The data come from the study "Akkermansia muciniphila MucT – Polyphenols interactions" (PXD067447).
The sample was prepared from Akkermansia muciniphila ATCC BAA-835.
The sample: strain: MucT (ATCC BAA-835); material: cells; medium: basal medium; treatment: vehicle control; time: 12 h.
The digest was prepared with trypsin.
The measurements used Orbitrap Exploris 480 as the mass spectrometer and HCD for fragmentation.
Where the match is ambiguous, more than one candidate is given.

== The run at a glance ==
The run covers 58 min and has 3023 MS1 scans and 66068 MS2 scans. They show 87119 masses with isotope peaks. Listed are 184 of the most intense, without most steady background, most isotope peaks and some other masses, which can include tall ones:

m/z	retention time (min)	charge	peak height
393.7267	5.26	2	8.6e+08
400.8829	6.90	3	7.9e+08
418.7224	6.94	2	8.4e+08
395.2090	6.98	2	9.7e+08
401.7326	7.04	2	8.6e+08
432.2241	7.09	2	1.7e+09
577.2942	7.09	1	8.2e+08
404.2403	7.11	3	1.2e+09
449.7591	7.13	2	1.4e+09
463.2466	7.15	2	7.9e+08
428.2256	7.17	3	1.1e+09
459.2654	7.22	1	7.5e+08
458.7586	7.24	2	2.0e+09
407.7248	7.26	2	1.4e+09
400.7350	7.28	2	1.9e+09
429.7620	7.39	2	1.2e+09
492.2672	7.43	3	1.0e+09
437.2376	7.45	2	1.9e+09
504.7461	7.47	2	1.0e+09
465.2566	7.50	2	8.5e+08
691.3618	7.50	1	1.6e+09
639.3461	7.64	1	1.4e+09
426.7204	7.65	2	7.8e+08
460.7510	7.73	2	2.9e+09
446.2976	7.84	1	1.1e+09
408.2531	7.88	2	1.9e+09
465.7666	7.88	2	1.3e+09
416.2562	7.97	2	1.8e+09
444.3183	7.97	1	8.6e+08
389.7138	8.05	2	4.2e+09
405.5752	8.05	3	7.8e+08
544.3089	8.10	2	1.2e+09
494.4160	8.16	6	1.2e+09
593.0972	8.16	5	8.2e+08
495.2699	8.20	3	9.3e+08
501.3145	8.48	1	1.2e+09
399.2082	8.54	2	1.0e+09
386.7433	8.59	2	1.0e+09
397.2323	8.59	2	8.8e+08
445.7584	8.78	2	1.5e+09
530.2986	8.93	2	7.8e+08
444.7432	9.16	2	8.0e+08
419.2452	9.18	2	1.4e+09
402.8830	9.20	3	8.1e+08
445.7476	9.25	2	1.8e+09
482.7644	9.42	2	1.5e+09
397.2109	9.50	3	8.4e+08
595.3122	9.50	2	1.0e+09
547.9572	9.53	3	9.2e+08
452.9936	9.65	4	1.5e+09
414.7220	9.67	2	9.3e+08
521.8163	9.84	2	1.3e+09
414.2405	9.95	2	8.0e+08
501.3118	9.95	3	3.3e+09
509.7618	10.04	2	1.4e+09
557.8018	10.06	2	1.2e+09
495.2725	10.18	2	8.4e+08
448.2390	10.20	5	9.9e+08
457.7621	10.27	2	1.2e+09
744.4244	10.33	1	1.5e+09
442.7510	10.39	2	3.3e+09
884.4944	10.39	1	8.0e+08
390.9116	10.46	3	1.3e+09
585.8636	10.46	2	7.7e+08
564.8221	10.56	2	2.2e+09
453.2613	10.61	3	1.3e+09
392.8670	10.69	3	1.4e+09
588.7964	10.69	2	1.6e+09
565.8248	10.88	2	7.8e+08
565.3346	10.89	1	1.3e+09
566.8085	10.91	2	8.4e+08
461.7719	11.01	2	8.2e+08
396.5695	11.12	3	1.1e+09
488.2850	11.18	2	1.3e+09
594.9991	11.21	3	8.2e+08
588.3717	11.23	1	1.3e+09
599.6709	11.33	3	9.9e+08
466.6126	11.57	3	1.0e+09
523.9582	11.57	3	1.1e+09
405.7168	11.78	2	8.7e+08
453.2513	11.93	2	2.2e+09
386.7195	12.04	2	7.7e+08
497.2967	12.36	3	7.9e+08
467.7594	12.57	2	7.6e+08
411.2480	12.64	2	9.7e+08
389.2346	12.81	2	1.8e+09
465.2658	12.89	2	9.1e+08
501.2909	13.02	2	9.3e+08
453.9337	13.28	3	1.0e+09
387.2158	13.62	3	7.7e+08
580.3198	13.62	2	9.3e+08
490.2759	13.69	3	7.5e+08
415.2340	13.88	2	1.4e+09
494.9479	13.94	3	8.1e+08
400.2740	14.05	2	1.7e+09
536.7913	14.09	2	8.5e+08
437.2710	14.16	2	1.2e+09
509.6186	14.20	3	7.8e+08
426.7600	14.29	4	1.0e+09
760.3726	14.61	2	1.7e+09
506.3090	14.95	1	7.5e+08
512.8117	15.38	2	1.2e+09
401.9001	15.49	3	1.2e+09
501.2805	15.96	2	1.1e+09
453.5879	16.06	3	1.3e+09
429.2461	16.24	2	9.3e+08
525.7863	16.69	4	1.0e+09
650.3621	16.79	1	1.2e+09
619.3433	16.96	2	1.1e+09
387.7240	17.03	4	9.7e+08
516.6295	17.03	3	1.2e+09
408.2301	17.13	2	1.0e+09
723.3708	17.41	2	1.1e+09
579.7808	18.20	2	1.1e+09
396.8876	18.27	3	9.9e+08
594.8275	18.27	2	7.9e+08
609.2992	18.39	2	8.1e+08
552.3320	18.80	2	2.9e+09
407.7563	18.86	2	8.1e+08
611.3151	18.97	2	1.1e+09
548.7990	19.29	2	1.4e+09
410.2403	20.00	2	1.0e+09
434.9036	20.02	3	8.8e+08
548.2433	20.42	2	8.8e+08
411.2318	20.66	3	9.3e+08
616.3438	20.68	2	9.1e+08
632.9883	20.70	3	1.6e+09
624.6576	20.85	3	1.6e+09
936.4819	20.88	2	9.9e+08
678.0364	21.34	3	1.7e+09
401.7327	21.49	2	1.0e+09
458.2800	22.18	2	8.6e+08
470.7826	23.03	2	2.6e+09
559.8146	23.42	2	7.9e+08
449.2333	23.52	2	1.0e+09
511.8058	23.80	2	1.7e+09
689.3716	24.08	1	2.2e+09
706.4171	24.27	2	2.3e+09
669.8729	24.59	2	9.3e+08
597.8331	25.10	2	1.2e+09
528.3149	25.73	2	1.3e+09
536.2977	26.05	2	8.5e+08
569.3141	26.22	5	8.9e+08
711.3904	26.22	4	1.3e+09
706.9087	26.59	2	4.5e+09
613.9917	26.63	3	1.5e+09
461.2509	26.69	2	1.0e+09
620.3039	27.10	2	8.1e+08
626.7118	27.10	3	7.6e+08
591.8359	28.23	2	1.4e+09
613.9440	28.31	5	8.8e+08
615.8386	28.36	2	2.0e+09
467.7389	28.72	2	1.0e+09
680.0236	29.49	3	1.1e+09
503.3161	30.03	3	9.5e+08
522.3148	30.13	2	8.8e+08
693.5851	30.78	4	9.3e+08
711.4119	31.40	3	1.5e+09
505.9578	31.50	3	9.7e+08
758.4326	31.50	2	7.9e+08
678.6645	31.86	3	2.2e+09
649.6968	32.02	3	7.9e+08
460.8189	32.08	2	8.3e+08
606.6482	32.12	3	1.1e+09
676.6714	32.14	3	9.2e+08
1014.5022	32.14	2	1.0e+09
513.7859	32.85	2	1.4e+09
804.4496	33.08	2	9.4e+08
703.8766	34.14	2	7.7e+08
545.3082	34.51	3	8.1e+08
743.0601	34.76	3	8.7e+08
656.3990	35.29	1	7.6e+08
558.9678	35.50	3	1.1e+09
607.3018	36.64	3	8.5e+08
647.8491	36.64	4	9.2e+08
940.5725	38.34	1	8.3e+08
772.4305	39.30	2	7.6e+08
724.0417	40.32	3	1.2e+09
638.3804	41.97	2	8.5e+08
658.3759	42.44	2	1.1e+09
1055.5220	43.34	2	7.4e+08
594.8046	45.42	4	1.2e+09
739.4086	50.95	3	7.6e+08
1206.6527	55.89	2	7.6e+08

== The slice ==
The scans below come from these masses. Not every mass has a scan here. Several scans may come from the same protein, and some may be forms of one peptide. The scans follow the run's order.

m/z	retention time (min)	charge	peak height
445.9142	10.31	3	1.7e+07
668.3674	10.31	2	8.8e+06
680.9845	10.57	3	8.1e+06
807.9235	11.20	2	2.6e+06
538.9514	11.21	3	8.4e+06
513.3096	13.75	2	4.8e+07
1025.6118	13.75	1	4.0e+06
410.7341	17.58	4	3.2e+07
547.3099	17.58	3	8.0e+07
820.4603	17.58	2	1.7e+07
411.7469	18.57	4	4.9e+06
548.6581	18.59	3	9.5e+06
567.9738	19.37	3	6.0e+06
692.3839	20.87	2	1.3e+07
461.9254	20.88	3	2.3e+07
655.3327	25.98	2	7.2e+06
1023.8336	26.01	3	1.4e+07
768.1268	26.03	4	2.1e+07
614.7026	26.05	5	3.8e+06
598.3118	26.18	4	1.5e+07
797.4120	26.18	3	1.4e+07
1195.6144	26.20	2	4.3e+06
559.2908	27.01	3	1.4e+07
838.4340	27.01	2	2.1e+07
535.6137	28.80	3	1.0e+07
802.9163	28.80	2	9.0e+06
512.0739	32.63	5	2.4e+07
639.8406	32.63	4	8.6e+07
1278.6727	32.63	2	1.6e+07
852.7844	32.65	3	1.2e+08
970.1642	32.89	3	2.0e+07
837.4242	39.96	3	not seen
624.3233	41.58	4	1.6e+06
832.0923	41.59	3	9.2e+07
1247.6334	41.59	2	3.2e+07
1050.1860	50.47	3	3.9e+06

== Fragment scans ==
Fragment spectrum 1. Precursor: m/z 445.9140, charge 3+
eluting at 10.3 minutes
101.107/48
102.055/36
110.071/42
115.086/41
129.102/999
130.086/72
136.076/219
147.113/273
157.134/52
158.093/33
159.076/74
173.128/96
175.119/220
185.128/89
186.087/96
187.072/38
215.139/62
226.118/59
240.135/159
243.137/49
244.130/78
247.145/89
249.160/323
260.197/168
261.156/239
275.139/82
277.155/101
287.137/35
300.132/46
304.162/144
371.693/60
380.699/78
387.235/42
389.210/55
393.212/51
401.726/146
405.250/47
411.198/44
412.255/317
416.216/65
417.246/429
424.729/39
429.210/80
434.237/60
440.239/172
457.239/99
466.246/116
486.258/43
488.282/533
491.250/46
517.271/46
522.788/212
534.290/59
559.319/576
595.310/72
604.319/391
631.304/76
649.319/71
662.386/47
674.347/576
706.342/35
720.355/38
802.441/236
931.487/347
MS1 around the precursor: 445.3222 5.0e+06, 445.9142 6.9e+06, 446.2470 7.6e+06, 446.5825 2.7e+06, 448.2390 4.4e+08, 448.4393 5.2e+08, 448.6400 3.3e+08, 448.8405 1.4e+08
Call: KYIEKDAALER (0.99)
Protein: Chaperone protein ClpB (clpB, B2UQD4)
Fragment ions:
175.119 → y1
304.162 → y2
417.246 → y3
488.282 → y4
559.319 → y5
674.347 → y6
802.441 → y7
401.726 → y7++
931.487 → y8
466.246 → y8++
522.788 → y9++
604.319 → y10++
405.250 → b3
534.290 → b4
662.386 → b5
389.210 → b6++
424.729 → b7++
158.093 → y1-NH3
287.137 → y2-NH3
393.212 → y7-NH3++
457.239 → y8-H2O++
595.310 → y10-H2O++
275.139 → b2-NH3
387.235 → b3-H2O
380.699 → b6-NH3++
416.216 → b7-NH3++
101.107 → a1
440.239 → p-NH3+++
157.134 → internal AL-CO
159.076 → internal DA-CO
185.128 → internal AL
187.072 → internal DA
244.130 → internal KD
249.160 → internal YI-CO
277.155 → internal YI
486.258 → internal IEKD
102.055 → Imm-E
136.076 → Imm-Y

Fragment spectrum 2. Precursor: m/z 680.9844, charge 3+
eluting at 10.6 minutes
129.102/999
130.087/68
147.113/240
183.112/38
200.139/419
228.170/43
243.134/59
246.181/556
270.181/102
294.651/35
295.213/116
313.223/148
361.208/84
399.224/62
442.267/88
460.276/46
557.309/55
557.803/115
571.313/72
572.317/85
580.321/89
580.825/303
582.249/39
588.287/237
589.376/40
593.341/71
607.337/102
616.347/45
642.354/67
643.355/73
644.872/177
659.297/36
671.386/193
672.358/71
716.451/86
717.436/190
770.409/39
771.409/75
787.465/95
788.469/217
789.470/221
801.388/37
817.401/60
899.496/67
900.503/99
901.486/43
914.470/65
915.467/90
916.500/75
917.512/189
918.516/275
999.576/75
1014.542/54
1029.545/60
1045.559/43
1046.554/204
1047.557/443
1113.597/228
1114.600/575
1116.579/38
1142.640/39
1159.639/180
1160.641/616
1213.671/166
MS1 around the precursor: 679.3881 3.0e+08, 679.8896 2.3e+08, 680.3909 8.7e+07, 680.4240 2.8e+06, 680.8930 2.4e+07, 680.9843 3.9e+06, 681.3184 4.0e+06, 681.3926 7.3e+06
Call: EVSHEPTQSGATTQPQMGR (0.60); or none of these (0.40)
Protein: Chaperone protein ClpB (clpB, B2UQD4), if the peptide is right
Fragment ions:
588.287 → y5
294.651 → y5++
817.401 → y7
582.249 → b5
Probably co-isolated: AKLEEAGAKVDVK, 2+, precursor 679.39. Ions: y1 147.113, b2 200.139, y2 246.181, b3 313.223, y3 361.208, b4 442.267, y4 460.276, b8 770.409, y8 787.465, y10 1045.559

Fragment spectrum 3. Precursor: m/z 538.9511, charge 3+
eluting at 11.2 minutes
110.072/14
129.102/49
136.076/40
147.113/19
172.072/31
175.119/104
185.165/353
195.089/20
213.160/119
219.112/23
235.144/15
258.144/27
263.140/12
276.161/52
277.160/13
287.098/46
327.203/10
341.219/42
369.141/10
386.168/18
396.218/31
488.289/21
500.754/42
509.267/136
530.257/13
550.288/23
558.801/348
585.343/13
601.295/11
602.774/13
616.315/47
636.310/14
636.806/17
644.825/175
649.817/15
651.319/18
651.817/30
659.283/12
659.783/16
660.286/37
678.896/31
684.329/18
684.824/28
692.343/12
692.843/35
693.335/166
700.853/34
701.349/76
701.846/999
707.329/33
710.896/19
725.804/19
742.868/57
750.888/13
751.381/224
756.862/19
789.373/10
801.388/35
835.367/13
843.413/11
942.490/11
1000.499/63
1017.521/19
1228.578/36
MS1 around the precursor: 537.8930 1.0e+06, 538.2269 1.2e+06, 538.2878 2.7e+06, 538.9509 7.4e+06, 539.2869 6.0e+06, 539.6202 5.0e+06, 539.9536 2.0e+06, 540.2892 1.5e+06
Call: IVNGDVPESMRNKR (0.99)
Protein: Chaperone protein ClpB (clpB, B2UQD4)
Fragment ions:
175.119 → y1
396.218 → y6++
1017.521 → y8
509.267 → y8++
558.801 → y9++
616.315 → y10++
644.825 → y11++
701.846 → y12++
751.381 → y13++
213.160 → b2
327.203 → b3
1000.499 → y8-NH3
500.754 → y8-NH3++
550.288 → y9-NH3++
636.310 → y11-NH3++
692.843 → y12-H2O++
693.335 → y12-NH3++
742.868 → y13-NH3++
185.165 → a2
172.072 → internal NG
287.098 → internal NGD
386.168 → internal VNGD

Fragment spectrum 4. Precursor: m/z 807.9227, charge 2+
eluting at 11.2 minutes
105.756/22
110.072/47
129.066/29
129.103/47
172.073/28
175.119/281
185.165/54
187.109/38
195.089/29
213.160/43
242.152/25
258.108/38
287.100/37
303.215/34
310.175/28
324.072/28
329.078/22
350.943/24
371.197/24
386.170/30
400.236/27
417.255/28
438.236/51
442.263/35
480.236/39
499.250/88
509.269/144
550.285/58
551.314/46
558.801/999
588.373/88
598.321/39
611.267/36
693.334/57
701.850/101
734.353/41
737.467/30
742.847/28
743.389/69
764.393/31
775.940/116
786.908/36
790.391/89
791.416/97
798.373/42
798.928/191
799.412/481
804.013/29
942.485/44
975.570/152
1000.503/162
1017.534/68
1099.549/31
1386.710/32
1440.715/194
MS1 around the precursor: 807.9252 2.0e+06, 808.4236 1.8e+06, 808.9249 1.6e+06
The same neutral mass as scan 3, at another charge and at about the same time. Recurring here: scan 3's b2, y1, y8, y8++, y9++ and y12++.
Call: IVNGDVPESMRNKR (0.99)
Protein: Chaperone protein ClpB (clpB, B2UQD4)
Fragment ions:
175.119 → y1
303.215 → y2
417.255 → y3
791.416 → y6
1017.534 → y8
509.269 → y8++
558.801 → y9++
701.850 → y12++
213.160 → b2
499.250 → b5
598.321 → b6
1440.715 → b13
400.236 → y3-NH3
1000.503 → y8-NH3
1099.549 → y9-NH3
550.285 → y9-NH3++
693.334 → y12-NH3++
310.175 → b3-NH3
185.165 → a2
798.928 → p-H2O++
799.412 → p-NH3++
172.073 → internal NG
287.100 → internal NGD
386.170 → internal VNGD

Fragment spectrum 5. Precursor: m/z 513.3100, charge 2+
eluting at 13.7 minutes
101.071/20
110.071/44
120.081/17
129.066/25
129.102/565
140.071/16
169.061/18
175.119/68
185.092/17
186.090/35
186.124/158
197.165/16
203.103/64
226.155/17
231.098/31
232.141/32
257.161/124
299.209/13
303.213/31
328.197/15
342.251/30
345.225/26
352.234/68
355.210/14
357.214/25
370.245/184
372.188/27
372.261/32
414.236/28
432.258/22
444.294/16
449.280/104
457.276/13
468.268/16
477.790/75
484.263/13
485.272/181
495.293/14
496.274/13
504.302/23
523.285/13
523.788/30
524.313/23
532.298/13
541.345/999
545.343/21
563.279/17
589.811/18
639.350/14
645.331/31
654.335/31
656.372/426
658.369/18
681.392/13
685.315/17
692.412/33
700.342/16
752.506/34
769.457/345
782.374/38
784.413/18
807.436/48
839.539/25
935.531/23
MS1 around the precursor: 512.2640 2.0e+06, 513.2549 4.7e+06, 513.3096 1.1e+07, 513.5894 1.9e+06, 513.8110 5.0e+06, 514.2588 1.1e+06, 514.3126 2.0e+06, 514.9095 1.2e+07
Call: AGKIDPVIGR (0.99)
Protein: Chaperone protein ClpB (clpB, B2UQD4)
Fragment ions:
175.119 → y1
232.141 → y2
345.225 → y3
444.294 → y4
541.345 → y5
656.372 → y6
769.457 → y7
449.280 → y8++
477.790 → y9++
129.066 → b2
257.161 → b3
370.245 → b4
485.272 → b5
681.392 → b7
328.197 → y3-NH3
639.350 → y6-NH3
352.234 → b4-H2O
101.071 → a2
342.251 → a4
457.276 → a5
504.302 → p-H2O++
186.124 → internal GK
299.209 → internal GKI
357.214 → internal KID
414.236 → internal GKID
Probably co-isolated: TEEDQKDFLEKR, 3+, precursor 513.25. Ions: b2 231.098, y2 303.213, y3 432.258, y4 545.343, y5 692.412, y6 807.436, y7 935.531

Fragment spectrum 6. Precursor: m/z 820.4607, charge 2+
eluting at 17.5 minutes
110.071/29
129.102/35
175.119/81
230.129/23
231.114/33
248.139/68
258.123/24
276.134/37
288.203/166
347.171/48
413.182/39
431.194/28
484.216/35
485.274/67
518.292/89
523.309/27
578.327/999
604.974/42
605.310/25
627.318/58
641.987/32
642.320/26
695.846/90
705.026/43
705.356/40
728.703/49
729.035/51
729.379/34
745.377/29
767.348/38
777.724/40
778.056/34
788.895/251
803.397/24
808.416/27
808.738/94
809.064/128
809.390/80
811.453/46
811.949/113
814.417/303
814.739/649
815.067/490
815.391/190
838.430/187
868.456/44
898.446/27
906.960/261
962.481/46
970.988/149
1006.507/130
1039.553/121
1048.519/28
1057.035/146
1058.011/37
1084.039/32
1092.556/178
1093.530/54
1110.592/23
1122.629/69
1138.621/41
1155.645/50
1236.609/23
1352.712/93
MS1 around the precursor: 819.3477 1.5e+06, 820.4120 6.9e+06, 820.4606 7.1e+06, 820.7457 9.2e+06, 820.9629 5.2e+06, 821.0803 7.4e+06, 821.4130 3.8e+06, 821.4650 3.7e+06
Relative to scan 5, the neutral mass is about 614.30 Da heavier. The peaks in common include that scan's b5 and y1. Moved by the same mass: that scan's y5 to 1155.645 (y10 here).
Call: AGKIDPVIGRDTEIR (0.90)
Protein: Chaperone protein ClpB (clpB, B2UQD4)
Fragment ions:
175.119 → y1
288.203 → y2
518.292 → y4
1155.645 → y10
578.327 → y10++
485.274 → b5
1122.629 → b11
1352.712 → b13
1138.621 → y10-NH3
811.453 → p-H2O++
811.949 → p-NH3++

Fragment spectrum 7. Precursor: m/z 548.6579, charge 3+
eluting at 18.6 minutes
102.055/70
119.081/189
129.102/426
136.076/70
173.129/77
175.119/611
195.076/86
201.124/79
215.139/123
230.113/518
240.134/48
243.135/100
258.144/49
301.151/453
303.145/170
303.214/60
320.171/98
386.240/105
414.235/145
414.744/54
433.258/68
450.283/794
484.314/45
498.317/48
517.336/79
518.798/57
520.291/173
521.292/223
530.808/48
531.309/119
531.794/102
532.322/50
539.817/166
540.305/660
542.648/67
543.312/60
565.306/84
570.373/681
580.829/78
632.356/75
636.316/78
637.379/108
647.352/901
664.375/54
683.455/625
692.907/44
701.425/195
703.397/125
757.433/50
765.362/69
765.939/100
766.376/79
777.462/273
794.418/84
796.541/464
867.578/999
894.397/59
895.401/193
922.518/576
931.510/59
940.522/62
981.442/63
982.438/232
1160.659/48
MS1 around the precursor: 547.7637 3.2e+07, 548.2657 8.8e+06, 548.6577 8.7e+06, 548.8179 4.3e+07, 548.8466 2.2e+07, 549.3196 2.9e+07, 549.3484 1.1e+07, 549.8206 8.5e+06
Call: LEKITKDLADLKEK (0.90)
Protein: Chaperone protein ClpB (clpB, B2UQD4)
Fragment ions:
517.336 → y4
632.356 → y5
703.397 → y6
931.510 → y8
1160.659 → y10
580.829 → y10++
637.379 → y11++
701.425 → y12++
765.939 → y13++
243.135 → b2
484.314 → b4
414.744 → b7++
129.102 → y1-H2O
258.144 → y2-H2O
386.240 → y3-H2O
521.292 → y9-H2O++
692.907 → y12-NH3++
757.433 → y13-NH3++
215.139 → a2
542.648 → p-H2O+++
102.055 → Imm-E
Probably co-isolated: YRLVDFKR, 2+, precursor 548.82. Ions: y1 175.119, y2 303.214, b2 320.171, b3 433.258, y3 450.283, b4 532.322, y4 565.306, b5 647.352, y5 664.375, y6 777.462, b6 794.418, b7 922.518

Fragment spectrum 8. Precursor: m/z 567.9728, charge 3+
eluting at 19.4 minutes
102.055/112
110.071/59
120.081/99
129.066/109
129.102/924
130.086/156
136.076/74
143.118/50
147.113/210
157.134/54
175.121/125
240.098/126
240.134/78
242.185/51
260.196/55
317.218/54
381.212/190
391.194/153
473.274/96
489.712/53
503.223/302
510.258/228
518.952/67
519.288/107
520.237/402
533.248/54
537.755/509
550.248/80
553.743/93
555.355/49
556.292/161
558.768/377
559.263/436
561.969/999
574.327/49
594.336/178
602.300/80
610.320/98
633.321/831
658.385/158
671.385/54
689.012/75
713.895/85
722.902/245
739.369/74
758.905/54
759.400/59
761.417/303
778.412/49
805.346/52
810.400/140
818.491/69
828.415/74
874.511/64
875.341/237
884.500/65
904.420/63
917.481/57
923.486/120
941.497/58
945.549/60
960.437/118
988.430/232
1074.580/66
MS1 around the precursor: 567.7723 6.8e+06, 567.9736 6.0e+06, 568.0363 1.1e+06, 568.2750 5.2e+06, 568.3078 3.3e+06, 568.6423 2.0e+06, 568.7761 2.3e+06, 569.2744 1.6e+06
Call: EQEKIEALKLESER (0.99)
Protein: Chaperone protein ClpB (clpB, B2UQD4)
Fragment ions:
175.121 → y1
391.194 → y3
520.237 → y4
633.321 → y5
761.417 → y6
381.212 → y6++
874.511 → y7
945.549 → y8
473.274 → y8++
1074.580 → y9
594.336 → y10++
658.385 → y11++
722.902 → y12++
828.415 → b7
941.497 → b8
713.895 → y12-H2O++
240.098 → b2-H2O
610.320 → b5-H2O
739.369 → b6-H2O
810.400 → b7-H2O
923.486 → b8-H2O
102.055 → a1
561.969 → p-H2O+++
242.185 → internal KI

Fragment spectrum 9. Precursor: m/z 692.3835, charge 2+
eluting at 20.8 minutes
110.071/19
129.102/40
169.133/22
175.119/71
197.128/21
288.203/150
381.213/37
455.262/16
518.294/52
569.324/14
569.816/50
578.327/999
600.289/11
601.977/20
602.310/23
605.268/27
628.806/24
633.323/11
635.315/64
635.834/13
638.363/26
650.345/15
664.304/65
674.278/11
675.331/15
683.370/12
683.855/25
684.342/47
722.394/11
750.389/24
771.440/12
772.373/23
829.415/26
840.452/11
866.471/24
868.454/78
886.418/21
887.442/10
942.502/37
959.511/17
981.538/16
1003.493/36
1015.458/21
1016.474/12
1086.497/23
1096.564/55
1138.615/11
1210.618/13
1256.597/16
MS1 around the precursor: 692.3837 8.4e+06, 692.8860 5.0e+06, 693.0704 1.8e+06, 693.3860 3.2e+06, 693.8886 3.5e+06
Relative to scan 6, this peptide measures about 256.15 Da lighter. Shared peaks include that scan's y1, y2, y4 and y10++. Shifted by that mass: scan 6's b11 to 866.471 (b8 here), b13 to 1096.564 (b10 here).
Call: IDPVIGRDTEIR (0.99)
Protein: Chaperone protein ClpB (clpB, B2UQD4)
Fragment ions:
175.119 → y1
288.203 → y2
518.294 → y4
633.323 → y5
578.327 → y10++
866.471 → b8
1096.564 → b10
829.415 → y7-NH3
942.502 → y8-NH3
1138.615 → y10-NH3
569.324 → y10-H2O++
569.816 → y10-NH3++
169.133 → internal PV-CO
197.128 → internal PV
638.363 → internal PVIGRD

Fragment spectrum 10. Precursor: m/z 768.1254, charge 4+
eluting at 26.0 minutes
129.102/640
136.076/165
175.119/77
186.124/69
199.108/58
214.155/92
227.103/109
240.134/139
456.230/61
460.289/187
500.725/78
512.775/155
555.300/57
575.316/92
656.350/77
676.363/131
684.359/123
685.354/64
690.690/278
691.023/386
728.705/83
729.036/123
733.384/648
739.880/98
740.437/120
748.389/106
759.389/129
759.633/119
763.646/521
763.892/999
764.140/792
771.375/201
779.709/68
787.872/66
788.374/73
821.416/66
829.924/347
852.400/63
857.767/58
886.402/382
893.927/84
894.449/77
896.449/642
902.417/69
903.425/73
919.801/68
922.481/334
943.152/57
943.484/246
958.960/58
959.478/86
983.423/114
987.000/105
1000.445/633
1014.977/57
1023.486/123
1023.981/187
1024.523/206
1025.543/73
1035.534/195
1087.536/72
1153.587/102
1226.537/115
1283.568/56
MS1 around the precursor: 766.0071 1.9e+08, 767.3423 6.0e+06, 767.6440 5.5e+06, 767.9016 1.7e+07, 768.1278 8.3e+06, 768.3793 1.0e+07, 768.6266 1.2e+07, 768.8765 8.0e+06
Call: GNQRVTDDNPEGKYQTLEKYGTDLTAR (0.99)
Protein: Chaperone protein ClpB (clpB, B2UQD4)
Fragment ions:
175.119 → y1
460.289 → y4
575.316 → y5
676.363 → y6
733.384 → y7
896.449 → y8
512.775 → y9++
1153.587 → y10
684.359 → y12++
748.389 → y13++
829.924 → y14++
922.481 → y16++
987.000 → y17++
1035.534 → y18++
690.690 → y18+++
728.705 → y19+++
456.230 → b4
555.300 → b5
656.350 → b6
771.375 → b7
886.402 → b8
1000.445 → b9
500.725 → b9++
1226.537 → b11
1283.568 → b12
787.872 → b14++
902.417 → b16++
958.960 → b17++
1023.486 → b18++
1087.536 → b19++
779.709 → b20+++
739.880 → y13-NH3++
821.416 → y14-NH3++
983.423 → b9-NH3
1014.977 → b18-NH3++
186.124 → internal GK
199.108 → internal PE-CO
227.103 → internal PE
136.076 → Imm-Y
691.023 → y18+++ iso1
729.036 → y19+++ iso1
788.374 → b14++ iso1
1023.981 → b18++ iso1

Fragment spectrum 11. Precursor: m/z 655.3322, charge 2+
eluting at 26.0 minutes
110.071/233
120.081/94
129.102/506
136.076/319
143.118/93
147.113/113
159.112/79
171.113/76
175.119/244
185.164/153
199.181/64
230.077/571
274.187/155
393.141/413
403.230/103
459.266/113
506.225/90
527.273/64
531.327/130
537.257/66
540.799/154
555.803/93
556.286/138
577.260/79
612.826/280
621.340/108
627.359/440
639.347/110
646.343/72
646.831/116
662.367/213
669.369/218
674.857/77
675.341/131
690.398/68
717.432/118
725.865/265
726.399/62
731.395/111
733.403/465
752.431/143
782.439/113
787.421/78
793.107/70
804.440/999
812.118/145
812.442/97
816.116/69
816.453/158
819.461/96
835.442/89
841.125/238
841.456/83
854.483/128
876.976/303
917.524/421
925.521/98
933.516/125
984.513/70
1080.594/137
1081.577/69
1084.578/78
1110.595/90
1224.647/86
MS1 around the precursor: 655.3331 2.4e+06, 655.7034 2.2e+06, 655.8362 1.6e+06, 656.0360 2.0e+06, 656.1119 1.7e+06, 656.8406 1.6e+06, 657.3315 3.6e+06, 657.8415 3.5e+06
Call: DNYLAAMKEVR (0.99)
Protein: Chaperone protein ClpB (clpB, B2UQD4)
Fragment ions:
175.119 → y1
274.187 → y2
403.230 → y3
531.327 → y4
662.367 → y5
733.403 → y6
804.440 → y7
917.524 → y8
459.266 → y8++
1080.594 → y9
540.799 → y9++
230.077 → b2
393.141 → b3
506.225 → b4
577.260 → b5
787.421 → y7-NH3
136.076 → Imm-Y
Probably co-isolated: VSGPSGSRDLTIIINGQAHSVKVER, 4+, precursor 655.86. Ions: y7 854.483, y8 925.521, y10 1110.595, y11 1224.647

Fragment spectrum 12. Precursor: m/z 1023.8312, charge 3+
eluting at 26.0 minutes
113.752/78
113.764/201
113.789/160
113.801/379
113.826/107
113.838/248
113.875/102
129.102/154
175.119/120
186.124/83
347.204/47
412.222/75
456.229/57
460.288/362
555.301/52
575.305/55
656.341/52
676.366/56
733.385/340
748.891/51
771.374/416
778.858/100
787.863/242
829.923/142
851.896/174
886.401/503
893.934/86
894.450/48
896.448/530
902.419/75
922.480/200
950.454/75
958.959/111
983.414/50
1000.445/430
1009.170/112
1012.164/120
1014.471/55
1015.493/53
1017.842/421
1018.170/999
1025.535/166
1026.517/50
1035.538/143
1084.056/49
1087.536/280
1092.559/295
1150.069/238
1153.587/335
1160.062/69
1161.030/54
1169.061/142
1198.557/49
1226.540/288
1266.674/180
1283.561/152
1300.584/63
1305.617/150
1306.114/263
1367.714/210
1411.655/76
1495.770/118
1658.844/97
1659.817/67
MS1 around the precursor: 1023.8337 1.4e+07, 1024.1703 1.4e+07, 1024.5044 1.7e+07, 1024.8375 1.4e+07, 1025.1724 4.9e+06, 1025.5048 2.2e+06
The same neutral mass as scan 10, in a different charge state and at about the same time. The peaks in common include scan 10's y4, y6, y7, y8, y10, y14++, y16++ and y18++.
Call: GNQRVTDDNPEGKYQTLEKYGTDLTAR (0.99)
Protein: Chaperone protein ClpB (clpB, B2UQD4)
Fragment ions:
175.119 → y1
347.204 → y3
460.288 → y4
676.366 → y6
733.385 → y7
896.448 → y8
1153.587 → y10
1266.674 → y11
1367.714 → y12
1495.770 → y13
1658.844 → y14
829.923 → y14++
922.480 → y16++
1035.538 → y18++
1092.559 → y19++
1150.069 → y20++
456.229 → b4
555.301 → b5
771.374 → b7
886.401 → b8
1000.445 → b9
1226.540 → b11
1283.561 → b12
1411.655 → b13
787.863 → b14++
851.896 → b15++
902.419 → b16++
958.959 → b17++
1087.536 → b19++
1169.061 → b20++
1305.617 → b23++
1026.517 → y18-H2O++
983.414 → b9-NH3
778.858 → b14-H2O++
950.454 → b17-NH3++
1014.471 → b18-H2O++
1160.062 → b20-H2O++
186.124 → internal GK
412.222 → internal PEGK
1306.114 → b23++ iso1

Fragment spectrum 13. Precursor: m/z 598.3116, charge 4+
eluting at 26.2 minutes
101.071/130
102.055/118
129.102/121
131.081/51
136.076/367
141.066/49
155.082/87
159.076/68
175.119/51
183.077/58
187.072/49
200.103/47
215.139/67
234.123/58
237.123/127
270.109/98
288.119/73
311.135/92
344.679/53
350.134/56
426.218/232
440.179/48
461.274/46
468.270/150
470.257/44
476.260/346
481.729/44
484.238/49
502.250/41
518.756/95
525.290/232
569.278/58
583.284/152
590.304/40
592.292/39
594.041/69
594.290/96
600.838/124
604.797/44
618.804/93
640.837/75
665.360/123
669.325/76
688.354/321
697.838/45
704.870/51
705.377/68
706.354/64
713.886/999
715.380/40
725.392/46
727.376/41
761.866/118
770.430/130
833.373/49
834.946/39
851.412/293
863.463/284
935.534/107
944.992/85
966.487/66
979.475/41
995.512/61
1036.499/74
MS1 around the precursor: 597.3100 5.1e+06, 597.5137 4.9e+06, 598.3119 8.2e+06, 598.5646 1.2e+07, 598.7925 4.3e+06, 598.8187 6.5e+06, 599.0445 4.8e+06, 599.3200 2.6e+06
Call: ASEITYGELPEAQRALAEGKEK (0.99)
Protein: Chaperone protein ClpB (clpB, B2UQD4)
Fragment ions:
461.274 → y4
600.838 → y11++
665.360 → y12++
713.886 → y13++
476.260 → y13+++
770.430 → y14++
834.946 → y15++
863.463 → y16++
944.992 → y17++
995.512 → y18++
159.076 → b2
288.119 → b3
502.250 → b5
129.102 → y1-H2O
705.377 → y13-NH3++
141.066 → b2-H2O
270.109 → b3-H2O
484.238 → b5-H2O
833.373 → b8-H2O
131.081 → a2
187.072 → internal GE
215.139 → internal IT
350.134 → internal YGE
101.071 → Imm-Q
102.055 → Imm-E
136.076 → Imm-Y
Probably co-isolated: QAQEAVREAAEATGQYYVNHR, 4+, precursor 598.54. Ions: y1 175.119, b2 200.103, y3 426.218, y4 525.290, y5 688.354, y6 851.412, y7 979.475, y8 1036.499

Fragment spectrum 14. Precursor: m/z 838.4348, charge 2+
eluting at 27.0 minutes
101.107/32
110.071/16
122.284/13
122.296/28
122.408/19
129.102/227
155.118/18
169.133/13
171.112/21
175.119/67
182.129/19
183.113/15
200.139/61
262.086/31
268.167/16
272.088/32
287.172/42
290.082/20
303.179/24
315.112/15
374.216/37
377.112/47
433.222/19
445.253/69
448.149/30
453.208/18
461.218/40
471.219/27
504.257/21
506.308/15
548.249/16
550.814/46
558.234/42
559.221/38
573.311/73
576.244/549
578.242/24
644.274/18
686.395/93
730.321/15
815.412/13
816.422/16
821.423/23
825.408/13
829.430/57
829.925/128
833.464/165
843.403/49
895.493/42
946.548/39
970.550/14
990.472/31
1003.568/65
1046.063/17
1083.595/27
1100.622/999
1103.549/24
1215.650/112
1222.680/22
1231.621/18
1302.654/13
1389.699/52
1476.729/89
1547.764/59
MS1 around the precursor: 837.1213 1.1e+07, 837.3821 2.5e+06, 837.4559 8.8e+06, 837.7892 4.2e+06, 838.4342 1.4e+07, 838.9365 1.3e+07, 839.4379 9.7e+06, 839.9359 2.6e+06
Call: KASC(pam)DPGLFLQAAQR (0.90)
Protein: Chaperone protein ClpB (clpB, B2UQD4)
Fragment ions:
175.119 → y1
303.179 → y2
374.216 → y3
445.253 → y4
573.311 → y5
686.395 → y6
833.464 → y7
946.548 → y8
1003.568 → y9
1100.622 → y10
550.814 → y10++
1215.650 → y11
1389.699 → y12
1476.729 → y13
1547.764 → y14
200.139 → b2
287.172 → b3
461.218 → b4
576.244 → b5
730.321 → b7
843.403 → b8
990.472 → b9
1103.549 → b10
1231.621 → b11
1302.654 → b12
1083.595 → y10-NH3
182.129 → b2-H2O
183.113 → b2-NH3
558.234 → b5-H2O
559.221 → b5-NH3
101.107 → a1
433.222 → a4
548.249 → a5
815.412 → a8
829.430 → p-H2O++
829.925 → p-NH3++
171.112 → internal GL
262.086 → internal SC(pam)
268.167 → internal PGL
290.082 → internal C(pam)D
377.112 → internal SC(pam)D
448.149 → internal ASC(pam)D

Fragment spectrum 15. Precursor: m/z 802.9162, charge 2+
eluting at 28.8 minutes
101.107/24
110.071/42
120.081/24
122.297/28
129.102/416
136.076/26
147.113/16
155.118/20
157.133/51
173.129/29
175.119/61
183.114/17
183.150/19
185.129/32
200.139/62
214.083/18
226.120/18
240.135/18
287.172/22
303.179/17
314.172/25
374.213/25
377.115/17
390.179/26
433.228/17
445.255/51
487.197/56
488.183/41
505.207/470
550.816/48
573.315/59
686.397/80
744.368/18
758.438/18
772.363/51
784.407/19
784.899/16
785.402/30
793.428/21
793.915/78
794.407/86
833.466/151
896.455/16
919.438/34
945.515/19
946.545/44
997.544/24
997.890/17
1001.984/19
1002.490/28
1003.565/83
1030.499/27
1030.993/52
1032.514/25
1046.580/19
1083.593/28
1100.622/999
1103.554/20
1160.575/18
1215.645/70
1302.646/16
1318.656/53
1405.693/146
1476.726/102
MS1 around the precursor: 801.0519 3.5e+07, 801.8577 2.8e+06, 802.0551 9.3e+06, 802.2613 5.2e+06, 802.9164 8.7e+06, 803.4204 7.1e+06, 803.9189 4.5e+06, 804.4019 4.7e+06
Compared with scan 14, this peptide measures about 71.04 Da lighter. The peaks in common include scan 14's y5, y6, y7, y8, y9, y10, y10++ and y11. Shifted by that mass: that scan's b4 to 390.179, b5 to 505.207, b8 to 772.363, b9 to 919.438, b10 to 1032.514.
Call: KASCDPGLFLQAAQR (0.99)
Protein: Chaperone protein ClpB (clpB, B2UQD4)
Fragment ions:
175.119 → y1
303.179 → y2
374.213 → y3
445.255 → y4
573.315 → y5
686.397 → y6
833.466 → y7
946.545 → y8
1003.565 → y9
1100.622 → y10
550.816 → y10++
1215.645 → y11
1318.656 → y12
1405.693 → y13
1476.726 → y14
200.139 → b2
287.172 → b3
390.179 → b4
505.207 → b5
772.363 → b8
919.438 → b9
1032.514 → b10
1160.575 → b11
1302.646 → b13
1083.593 → y10-NH3
183.114 → b2-NH3
487.197 → b5-H2O
488.183 → b5-NH3
101.107 → a1
744.368 → a8
793.915 → p-H2O++
794.407 → p-NH3++
377.115 → internal ASCD
120.081 → Imm-F

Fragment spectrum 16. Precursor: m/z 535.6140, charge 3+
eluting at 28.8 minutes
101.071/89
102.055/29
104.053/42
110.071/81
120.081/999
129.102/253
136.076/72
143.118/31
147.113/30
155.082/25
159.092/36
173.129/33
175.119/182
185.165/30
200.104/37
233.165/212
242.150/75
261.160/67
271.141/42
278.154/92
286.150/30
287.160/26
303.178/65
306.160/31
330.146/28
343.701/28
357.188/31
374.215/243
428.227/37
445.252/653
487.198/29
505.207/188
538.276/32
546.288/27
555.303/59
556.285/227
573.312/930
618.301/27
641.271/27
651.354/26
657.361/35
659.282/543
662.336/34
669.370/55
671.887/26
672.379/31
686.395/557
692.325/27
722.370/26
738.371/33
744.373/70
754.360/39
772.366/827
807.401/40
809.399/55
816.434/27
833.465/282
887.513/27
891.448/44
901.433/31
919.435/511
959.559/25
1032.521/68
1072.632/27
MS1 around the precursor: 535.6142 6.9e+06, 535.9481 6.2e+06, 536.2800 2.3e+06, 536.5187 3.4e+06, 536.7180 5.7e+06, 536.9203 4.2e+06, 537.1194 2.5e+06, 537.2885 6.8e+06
The same neutral mass as scan 15, in a different charge state and at about the same time. The peaks in common include scan 15's b10, y1, y2, y3, y4, y5, y6 and y7.
Call: KASCDPGLFLQAAQR (0.99)
Protein: Chaperone protein ClpB (clpB, B2UQD4)
Fragment ions:
175.119 → y1
303.178 → y2
374.215 → y3
445.252 → y4
573.312 → y5
287.160 → y5++
686.395 → y6
343.701 → y6++
833.465 → y7
505.207 → b5
659.282 → b7
330.146 → b7++
772.366 → b8
919.435 → b9
1032.521 → b10
286.150 → y2-NH3
357.188 → y3-NH3
428.227 → y4-NH3
556.285 → y5-NH3
669.370 → y6-NH3
816.434 → y7-NH3
487.198 → b5-H2O
641.271 → b7-H2O
754.360 → b8-H2O
901.433 → b9-H2O
744.373 → a8
155.082 → internal PG
200.104 → internal QA
233.165 → internal LF-CO
242.150 → internal LQ
261.160 → internal LF
271.141 → internal QAA
101.071 → Imm-Q
120.081 → Imm-F

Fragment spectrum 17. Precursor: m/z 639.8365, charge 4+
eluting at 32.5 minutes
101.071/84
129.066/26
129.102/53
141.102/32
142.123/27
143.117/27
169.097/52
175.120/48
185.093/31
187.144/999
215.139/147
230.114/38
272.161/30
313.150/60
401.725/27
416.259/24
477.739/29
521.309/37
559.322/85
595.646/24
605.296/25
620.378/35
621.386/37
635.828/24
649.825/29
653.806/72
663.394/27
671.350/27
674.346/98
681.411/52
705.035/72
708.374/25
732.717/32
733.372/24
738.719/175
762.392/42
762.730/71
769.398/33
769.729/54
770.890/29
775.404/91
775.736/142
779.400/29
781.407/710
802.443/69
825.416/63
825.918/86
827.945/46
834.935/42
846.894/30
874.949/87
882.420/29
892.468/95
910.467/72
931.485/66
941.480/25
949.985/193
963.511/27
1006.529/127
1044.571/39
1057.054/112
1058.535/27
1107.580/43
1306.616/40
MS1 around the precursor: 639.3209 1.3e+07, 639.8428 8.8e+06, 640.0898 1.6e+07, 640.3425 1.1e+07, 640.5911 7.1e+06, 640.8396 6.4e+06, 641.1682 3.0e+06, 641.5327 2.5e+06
Relative to scan 1, this peptide measures about 1220.60 Da heavier. The peaks in common include that scan's y1, y5, y6, y7, y7++ and y8.
Call: TIGATTLDEYRKYIEKDAALER (0.99)
Protein: Chaperone protein ClpB (clpB, B2UQD4)
Fragment ions:
175.120 → y1
559.322 → y5
674.346 → y6
802.443 → y7
401.725 → y7++
931.485 → y8
1044.571 → y9
827.945 → y13++
892.468 → y14++
949.985 → y15++
1006.529 → y16++
671.350 → y16+++
1057.054 → y17++
705.035 → y17+++
1107.580 → y18++
738.719 → y18+++
762.392 → y19+++
781.407 → y20+++
215.139 → b2
272.161 → b3
941.480 → y15-NH3++
187.144 → a2
101.071 → internal GA-CO
129.066 → internal GA
230.114 → internal GAT
762.730 → y19+++ iso1

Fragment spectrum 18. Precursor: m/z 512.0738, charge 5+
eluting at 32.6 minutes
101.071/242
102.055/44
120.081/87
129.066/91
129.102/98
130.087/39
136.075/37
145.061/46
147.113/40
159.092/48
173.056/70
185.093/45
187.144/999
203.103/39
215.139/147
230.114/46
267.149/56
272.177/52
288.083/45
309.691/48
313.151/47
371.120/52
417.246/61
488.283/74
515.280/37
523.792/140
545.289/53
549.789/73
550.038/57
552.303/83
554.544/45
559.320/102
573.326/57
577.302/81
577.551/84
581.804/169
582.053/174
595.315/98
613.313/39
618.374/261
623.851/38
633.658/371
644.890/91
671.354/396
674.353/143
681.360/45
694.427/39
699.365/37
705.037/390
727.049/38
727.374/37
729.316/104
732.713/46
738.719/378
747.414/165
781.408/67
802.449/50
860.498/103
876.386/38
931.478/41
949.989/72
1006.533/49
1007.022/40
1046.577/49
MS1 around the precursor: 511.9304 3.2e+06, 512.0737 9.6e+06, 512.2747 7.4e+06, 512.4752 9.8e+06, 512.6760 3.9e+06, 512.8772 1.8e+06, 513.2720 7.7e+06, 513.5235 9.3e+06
The same neutral mass as scan 17, in a different charge state and at about the same time. Recurring here: scan 17's y7, y8, y15++, y16++, y16+++, y17+++, y18+++ and y20+++.
Call: TIGATTLDEYRKYIEKDAALER (0.99)
Protein: Chaperone protein ClpB (clpB, B2UQD4)
Fragment ions:
417.246 → y3
488.283 → y4
559.320 → y5
674.353 → y6
802.449 → y7
931.478 → y8
552.303 → y13+++
595.315 → y14+++
949.989 → y15++
633.658 → y15+++
1006.533 → y16++
671.354 → y16+++
705.037 → y17+++
738.719 → y18+++
781.408 → y20+++
215.139 → b2
545.289 → b6
187.144 → a2
101.071 → internal GA-CO
129.066 → internal GA
185.093 → internal TT-H2O
203.103 → internal TT
230.114 → internal GAT
102.055 → Imm-E
136.075 → Imm-Y
Probably co-isolated: DGDTVWIEPFRAK, 3+, precursor 511.93. Ions: y1 147.113, b2 173.056, b3 288.083, y5 618.374, y6 747.414, y7 860.498, y8 1046.577

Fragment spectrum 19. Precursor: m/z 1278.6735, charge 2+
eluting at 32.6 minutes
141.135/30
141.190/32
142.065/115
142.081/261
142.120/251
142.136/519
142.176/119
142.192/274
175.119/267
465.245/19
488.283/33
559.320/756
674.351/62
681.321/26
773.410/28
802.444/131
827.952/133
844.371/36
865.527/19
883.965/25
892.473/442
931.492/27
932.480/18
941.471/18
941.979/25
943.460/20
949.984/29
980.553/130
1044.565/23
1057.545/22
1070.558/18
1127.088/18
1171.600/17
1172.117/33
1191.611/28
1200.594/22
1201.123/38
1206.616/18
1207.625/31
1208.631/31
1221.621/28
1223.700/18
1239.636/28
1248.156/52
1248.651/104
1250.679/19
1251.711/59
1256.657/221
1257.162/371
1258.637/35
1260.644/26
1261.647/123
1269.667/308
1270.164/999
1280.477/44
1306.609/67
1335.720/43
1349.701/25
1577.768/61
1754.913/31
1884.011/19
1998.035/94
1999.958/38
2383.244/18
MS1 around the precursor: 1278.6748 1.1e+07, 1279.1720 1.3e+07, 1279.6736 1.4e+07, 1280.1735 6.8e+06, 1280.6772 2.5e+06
Same neutral mass as scan 18, at another charge and at about the same time. Recurring here: scan 18's y4, y5, y6, y7, y8 and y15++.
Call: TIGATTLDEYRKYIEKDAALER (0.99)
Protein: Chaperone protein ClpB (clpB, B2UQD4)
Fragment ions:
175.119 → y1
488.283 → y4
559.320 → y5
674.351 → y6
802.444 → y7
931.492 → y8
1044.565 → y9
1207.625 → y10
1335.720 → y11
827.952 → y13++
892.473 → y14++
949.984 → y15++
1171.600 → y20++
773.410 → b8
1221.621 → b11
1349.701 → b12
1754.913 → b15
1998.035 → b17
1070.558 → b19++
1127.088 → b20++
1191.611 → b21++
883.965 → y14-NH3++
941.471 → y15-NH3++
1269.667 → p-H2O++
1270.164 → p-NH3++
941.979 → y15-NH3++ iso1
1208.631 → y10 iso1

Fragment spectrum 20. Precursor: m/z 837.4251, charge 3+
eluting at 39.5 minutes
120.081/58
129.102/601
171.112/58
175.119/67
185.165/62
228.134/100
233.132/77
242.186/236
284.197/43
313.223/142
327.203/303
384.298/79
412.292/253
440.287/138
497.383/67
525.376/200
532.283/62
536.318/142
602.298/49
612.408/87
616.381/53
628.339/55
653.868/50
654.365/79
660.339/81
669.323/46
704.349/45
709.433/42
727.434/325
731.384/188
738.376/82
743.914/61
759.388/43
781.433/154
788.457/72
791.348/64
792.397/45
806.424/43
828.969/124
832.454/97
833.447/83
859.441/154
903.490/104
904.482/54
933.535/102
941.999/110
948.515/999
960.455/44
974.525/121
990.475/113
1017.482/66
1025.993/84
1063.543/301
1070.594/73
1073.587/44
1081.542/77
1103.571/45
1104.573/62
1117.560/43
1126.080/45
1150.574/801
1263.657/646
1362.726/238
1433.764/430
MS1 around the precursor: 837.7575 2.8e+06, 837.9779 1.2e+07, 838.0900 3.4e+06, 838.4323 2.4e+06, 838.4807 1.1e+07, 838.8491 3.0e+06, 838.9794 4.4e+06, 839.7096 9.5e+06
Call: M(ox)LNNLTTKFQEALMQAQQTAGR (0.90)
Protein: Chaperone protein ClpB (clpB, B2UQD4)
Fragment ions:
175.119 → y1
532.283 → y5
660.339 → y6
731.384 → y7
859.441 → y8
990.475 → y9
1103.571 → y10
602.298 → b5
704.349 → b12++
233.132 → a2
120.081 → Imm-F

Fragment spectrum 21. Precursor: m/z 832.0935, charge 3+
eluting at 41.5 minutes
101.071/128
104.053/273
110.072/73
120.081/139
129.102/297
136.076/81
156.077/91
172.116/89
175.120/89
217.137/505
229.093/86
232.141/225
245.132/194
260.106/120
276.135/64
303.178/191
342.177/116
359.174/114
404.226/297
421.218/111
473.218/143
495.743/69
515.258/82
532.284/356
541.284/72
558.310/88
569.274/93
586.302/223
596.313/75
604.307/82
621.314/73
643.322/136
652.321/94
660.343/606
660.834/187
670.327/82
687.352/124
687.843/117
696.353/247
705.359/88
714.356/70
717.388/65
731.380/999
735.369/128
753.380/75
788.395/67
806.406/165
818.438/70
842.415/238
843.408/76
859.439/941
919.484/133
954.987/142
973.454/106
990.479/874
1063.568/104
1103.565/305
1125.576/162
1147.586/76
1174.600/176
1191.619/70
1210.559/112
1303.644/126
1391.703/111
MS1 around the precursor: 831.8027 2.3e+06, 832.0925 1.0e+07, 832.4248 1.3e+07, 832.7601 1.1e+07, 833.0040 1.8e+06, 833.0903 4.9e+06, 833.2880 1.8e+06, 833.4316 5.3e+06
Relative to scan 20, this peptide measures about 15.99 Da lighter. Recurring here: scan 20's y1, y5, y6, y7, y8, y9 and y10. Shifted by that mass, divided by the ion's charge: scan 20's b5 to 586.302, b12++ to 696.353.
Call: MLNNLTTKFQEALMQAQQTAGR (0.99)
Protein: Chaperone protein ClpB (clpB, B2UQD4)
Fragment ions:
175.120 → y1
232.141 → y2
303.178 → y3
404.226 → y4
532.284 → y5
660.343 → y6
731.380 → y7
859.439 → y8
990.479 → y9
495.743 → y9++
1103.565 → y10
1174.600 → y11
1303.644 → y12
652.321 → y12++
954.987 → y17++
1125.576 → y20++
245.132 → b2
359.174 → b3
473.218 → b4
586.302 → b5
687.352 → b6
788.395 → b7
1063.568 → b9
1191.619 → b10
596.313 → b10++
660.834 → b11++
1391.703 → b12
696.353 → b12++
515.258 → y5-NH3
643.322 → y6-NH3
714.356 → y7-NH3
842.415 → y8-NH3
421.218 → y8-H2O++
973.454 → y9-NH3
569.274 → b5-NH3
670.327 → b6-NH3
687.843 → b12-NH3++
217.137 → a2
558.310 → a5
229.093 → internal NN
260.106 → internal MQ
276.135 → internal FQ
342.177 → internal LNN
101.071 → Imm-Q
104.053 → Imm-M
120.081 → Imm-F

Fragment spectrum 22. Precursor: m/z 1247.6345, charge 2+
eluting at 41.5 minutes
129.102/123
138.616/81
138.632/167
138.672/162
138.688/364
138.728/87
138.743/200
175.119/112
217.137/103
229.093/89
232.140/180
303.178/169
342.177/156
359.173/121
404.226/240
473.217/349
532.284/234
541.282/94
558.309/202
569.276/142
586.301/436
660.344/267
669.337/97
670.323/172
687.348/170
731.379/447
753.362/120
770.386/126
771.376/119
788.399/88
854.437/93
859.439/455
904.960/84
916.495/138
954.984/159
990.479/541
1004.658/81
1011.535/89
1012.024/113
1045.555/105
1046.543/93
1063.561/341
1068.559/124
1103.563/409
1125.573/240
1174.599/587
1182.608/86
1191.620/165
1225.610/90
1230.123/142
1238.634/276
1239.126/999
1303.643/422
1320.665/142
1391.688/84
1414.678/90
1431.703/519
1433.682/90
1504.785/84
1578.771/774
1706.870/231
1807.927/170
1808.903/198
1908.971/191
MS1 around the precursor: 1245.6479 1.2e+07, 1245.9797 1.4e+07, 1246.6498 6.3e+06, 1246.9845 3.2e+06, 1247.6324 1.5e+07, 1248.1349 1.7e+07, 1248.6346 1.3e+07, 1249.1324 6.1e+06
The same neutral mass as scan 21, at another charge and at about the same time. The peaks in common include that scan's y7, y8, y9, y10, y11, y12, y17++ and y20++.
Call: MLNNLTTKFQEALMQAQQTAGR (0.99)
Protein: Chaperone protein ClpB (clpB, B2UQD4)
Fragment ions:
175.119 → y1
232.140 → y2
303.178 → y3
404.226 → y4
532.284 → y5
660.344 → y6
731.379 → y7
859.439 → y8
990.479 → y9
1103.563 → y10
1174.599 → y11
1303.643 → y12
1431.703 → y13
1578.771 → y14
1706.870 → y15
1807.927 → y16
1908.971 → y17
954.984 → y17++
1011.535 → y18++
1125.573 → y20++
359.173 → b3
473.217 → b4
586.301 → b5
687.348 → b6
788.399 → b7
916.495 → b8
1063.561 → b9
1191.620 → b10
1320.665 → b11
1504.785 → b13
1414.678 → y13-NH3
569.276 → b5-NH3
669.337 → b6-H2O
670.323 → b6-NH3
770.386 → b7-H2O
771.376 → b7-NH3
1045.555 → b9-H2O
1046.543 → b9-NH3
217.137 → a2
558.309 → a5
1238.634 → p-H2O++
1239.126 → p-NH3++
229.093 → internal NN
342.177 → internal LNN

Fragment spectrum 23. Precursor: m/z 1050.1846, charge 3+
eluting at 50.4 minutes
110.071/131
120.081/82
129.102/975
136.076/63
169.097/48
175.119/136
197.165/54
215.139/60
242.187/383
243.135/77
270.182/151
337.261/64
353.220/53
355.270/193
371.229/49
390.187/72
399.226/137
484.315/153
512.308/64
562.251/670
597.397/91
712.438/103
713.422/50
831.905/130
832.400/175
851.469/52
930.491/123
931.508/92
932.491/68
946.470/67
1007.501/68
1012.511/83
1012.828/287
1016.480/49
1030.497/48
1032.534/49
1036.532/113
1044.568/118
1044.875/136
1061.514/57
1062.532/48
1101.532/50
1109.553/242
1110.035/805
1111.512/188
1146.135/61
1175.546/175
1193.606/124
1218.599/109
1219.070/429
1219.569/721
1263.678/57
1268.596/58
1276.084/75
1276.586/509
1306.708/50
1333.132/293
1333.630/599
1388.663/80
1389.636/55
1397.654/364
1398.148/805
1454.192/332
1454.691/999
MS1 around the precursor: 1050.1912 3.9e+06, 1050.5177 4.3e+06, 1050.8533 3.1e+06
Call: LKIELDSMPTEIDQIEREAMQ(deam)LEMER (0.40); or LKIELDSMPTEIDQ(deam)IEREAMQLEMER (0.40); or none of these (0.20)
Same sequence; the site is what is uncertain.
Protein: Chaperone protein ClpB (clpB, B2UQD4), if the peptide is right
Fragment ions (best match):
175.119 → y1
832.400 → y13++
946.470 → y15++
1061.514 → y17++
1110.035 → y18++
1175.546 → y19++
1219.070 → y20++
1276.586 → y21++
1333.132 → y22++
1397.654 → y23++
1454.192 → y24++
242.187 → b2
355.270 → b3
484.315 → b4
597.397 → b5
712.438 → b6
930.491 → b8
1101.532 → y18-NH3++
1388.663 → y23-H2O++
337.261 → b3-H2O
1062.532 → b18-NH3++
353.220 → internal KIE-H2O
371.229 → internal KIE
1219.569 → y20++ iso1
1333.630 → y22++ iso1
1398.148 → y23++ iso1
1454.691 → y24++ iso1

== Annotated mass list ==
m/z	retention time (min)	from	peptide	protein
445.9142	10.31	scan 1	KYIEKDAALER	clpB
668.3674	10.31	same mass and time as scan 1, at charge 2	KYIEKDAALER	clpB
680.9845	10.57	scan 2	EVSHEPTQSGATTQPQMGR (uncertain)	clpB, if the peptide is right
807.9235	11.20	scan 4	IVNGDVPESMRNKR	clpB
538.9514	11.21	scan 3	IVNGDVPESMRNKR	clpB
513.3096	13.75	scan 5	AGKIDPVIGR	clpB
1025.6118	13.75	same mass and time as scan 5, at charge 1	AGKIDPVIGR	clpB
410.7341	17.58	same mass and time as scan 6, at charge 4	AGKIDPVIGRDTEIR	clpB
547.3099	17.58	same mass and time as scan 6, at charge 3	AGKIDPVIGRDTEIR	clpB
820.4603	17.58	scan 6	AGKIDPVIGRDTEIR	clpB
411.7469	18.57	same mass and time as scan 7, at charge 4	LEKITKDLADLKEK	clpB
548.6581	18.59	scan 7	LEKITKDLADLKEK	clpB
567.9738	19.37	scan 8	EQEKIEALKLESER	clpB
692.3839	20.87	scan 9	IDPVIGRDTEIR	clpB
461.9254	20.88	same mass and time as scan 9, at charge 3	IDPVIGRDTEIR	clpB
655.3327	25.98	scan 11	DNYLAAMKEVR	clpB
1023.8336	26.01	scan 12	GNQRVTDDNPEGKYQTLEKYGTDLTAR	clpB
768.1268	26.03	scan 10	GNQRVTDDNPEGKYQTLEKYGTDLTAR	clpB
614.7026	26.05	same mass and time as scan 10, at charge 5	GNQRVTDDNPEGKYQTLEKYGTDLTAR	clpB
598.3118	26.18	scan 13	ASEITYGELPEAQRALAEGKEK	clpB
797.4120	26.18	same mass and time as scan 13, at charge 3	ASEITYGELPEAQRALAEGKEK	clpB
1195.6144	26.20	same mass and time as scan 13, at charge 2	ASEITYGELPEAQRALAEGKEK	clpB
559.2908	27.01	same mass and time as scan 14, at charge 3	KASC(pam)DPGLFLQAAQR	clpB
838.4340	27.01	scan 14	KASC(pam)DPGLFLQAAQR	clpB
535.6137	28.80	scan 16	KASCDPGLFLQAAQR	clpB
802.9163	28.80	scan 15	KASCDPGLFLQAAQR	clpB
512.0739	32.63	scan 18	TIGATTLDEYRKYIEKDAALER	clpB
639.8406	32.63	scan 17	TIGATTLDEYRKYIEKDAALER	clpB
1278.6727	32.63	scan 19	TIGATTLDEYRKYIEKDAALER	clpB
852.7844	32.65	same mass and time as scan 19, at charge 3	TIGATTLDEYRKYIEKDAALER	clpB
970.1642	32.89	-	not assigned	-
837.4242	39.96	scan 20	M(ox)LNNLTTKFQEALMQAQQTAGR	clpB
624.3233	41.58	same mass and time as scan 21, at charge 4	MLNNLTTKFQEALMQAQQTAGR	clpB
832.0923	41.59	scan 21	MLNNLTTKFQEALMQAQQTAGR	clpB
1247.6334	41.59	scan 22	MLNNLTTKFQEALMQAQQTAGR	clpB
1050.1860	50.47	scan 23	LKIELDSMPTEIDQIEREAMQ(deam)LEMER (only a guess)	clpB, if the peptide is right

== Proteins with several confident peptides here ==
- Scans 1, 3, 4, 5, 6, 7, 8, 9, 10, 11, 12, 13, 14, 15, 16, 17, 18, 19, 20, 21 and 22: 13 peptides of Chaperone protein ClpB (clpB, B2UQD4). These scans cover residues 1-22, 51-65, 133-170, 173-187, 222-235, 309-330, 440-453, 474-487 and 497-518 of its 860 residues. Scans 2 and 23 may belong here too.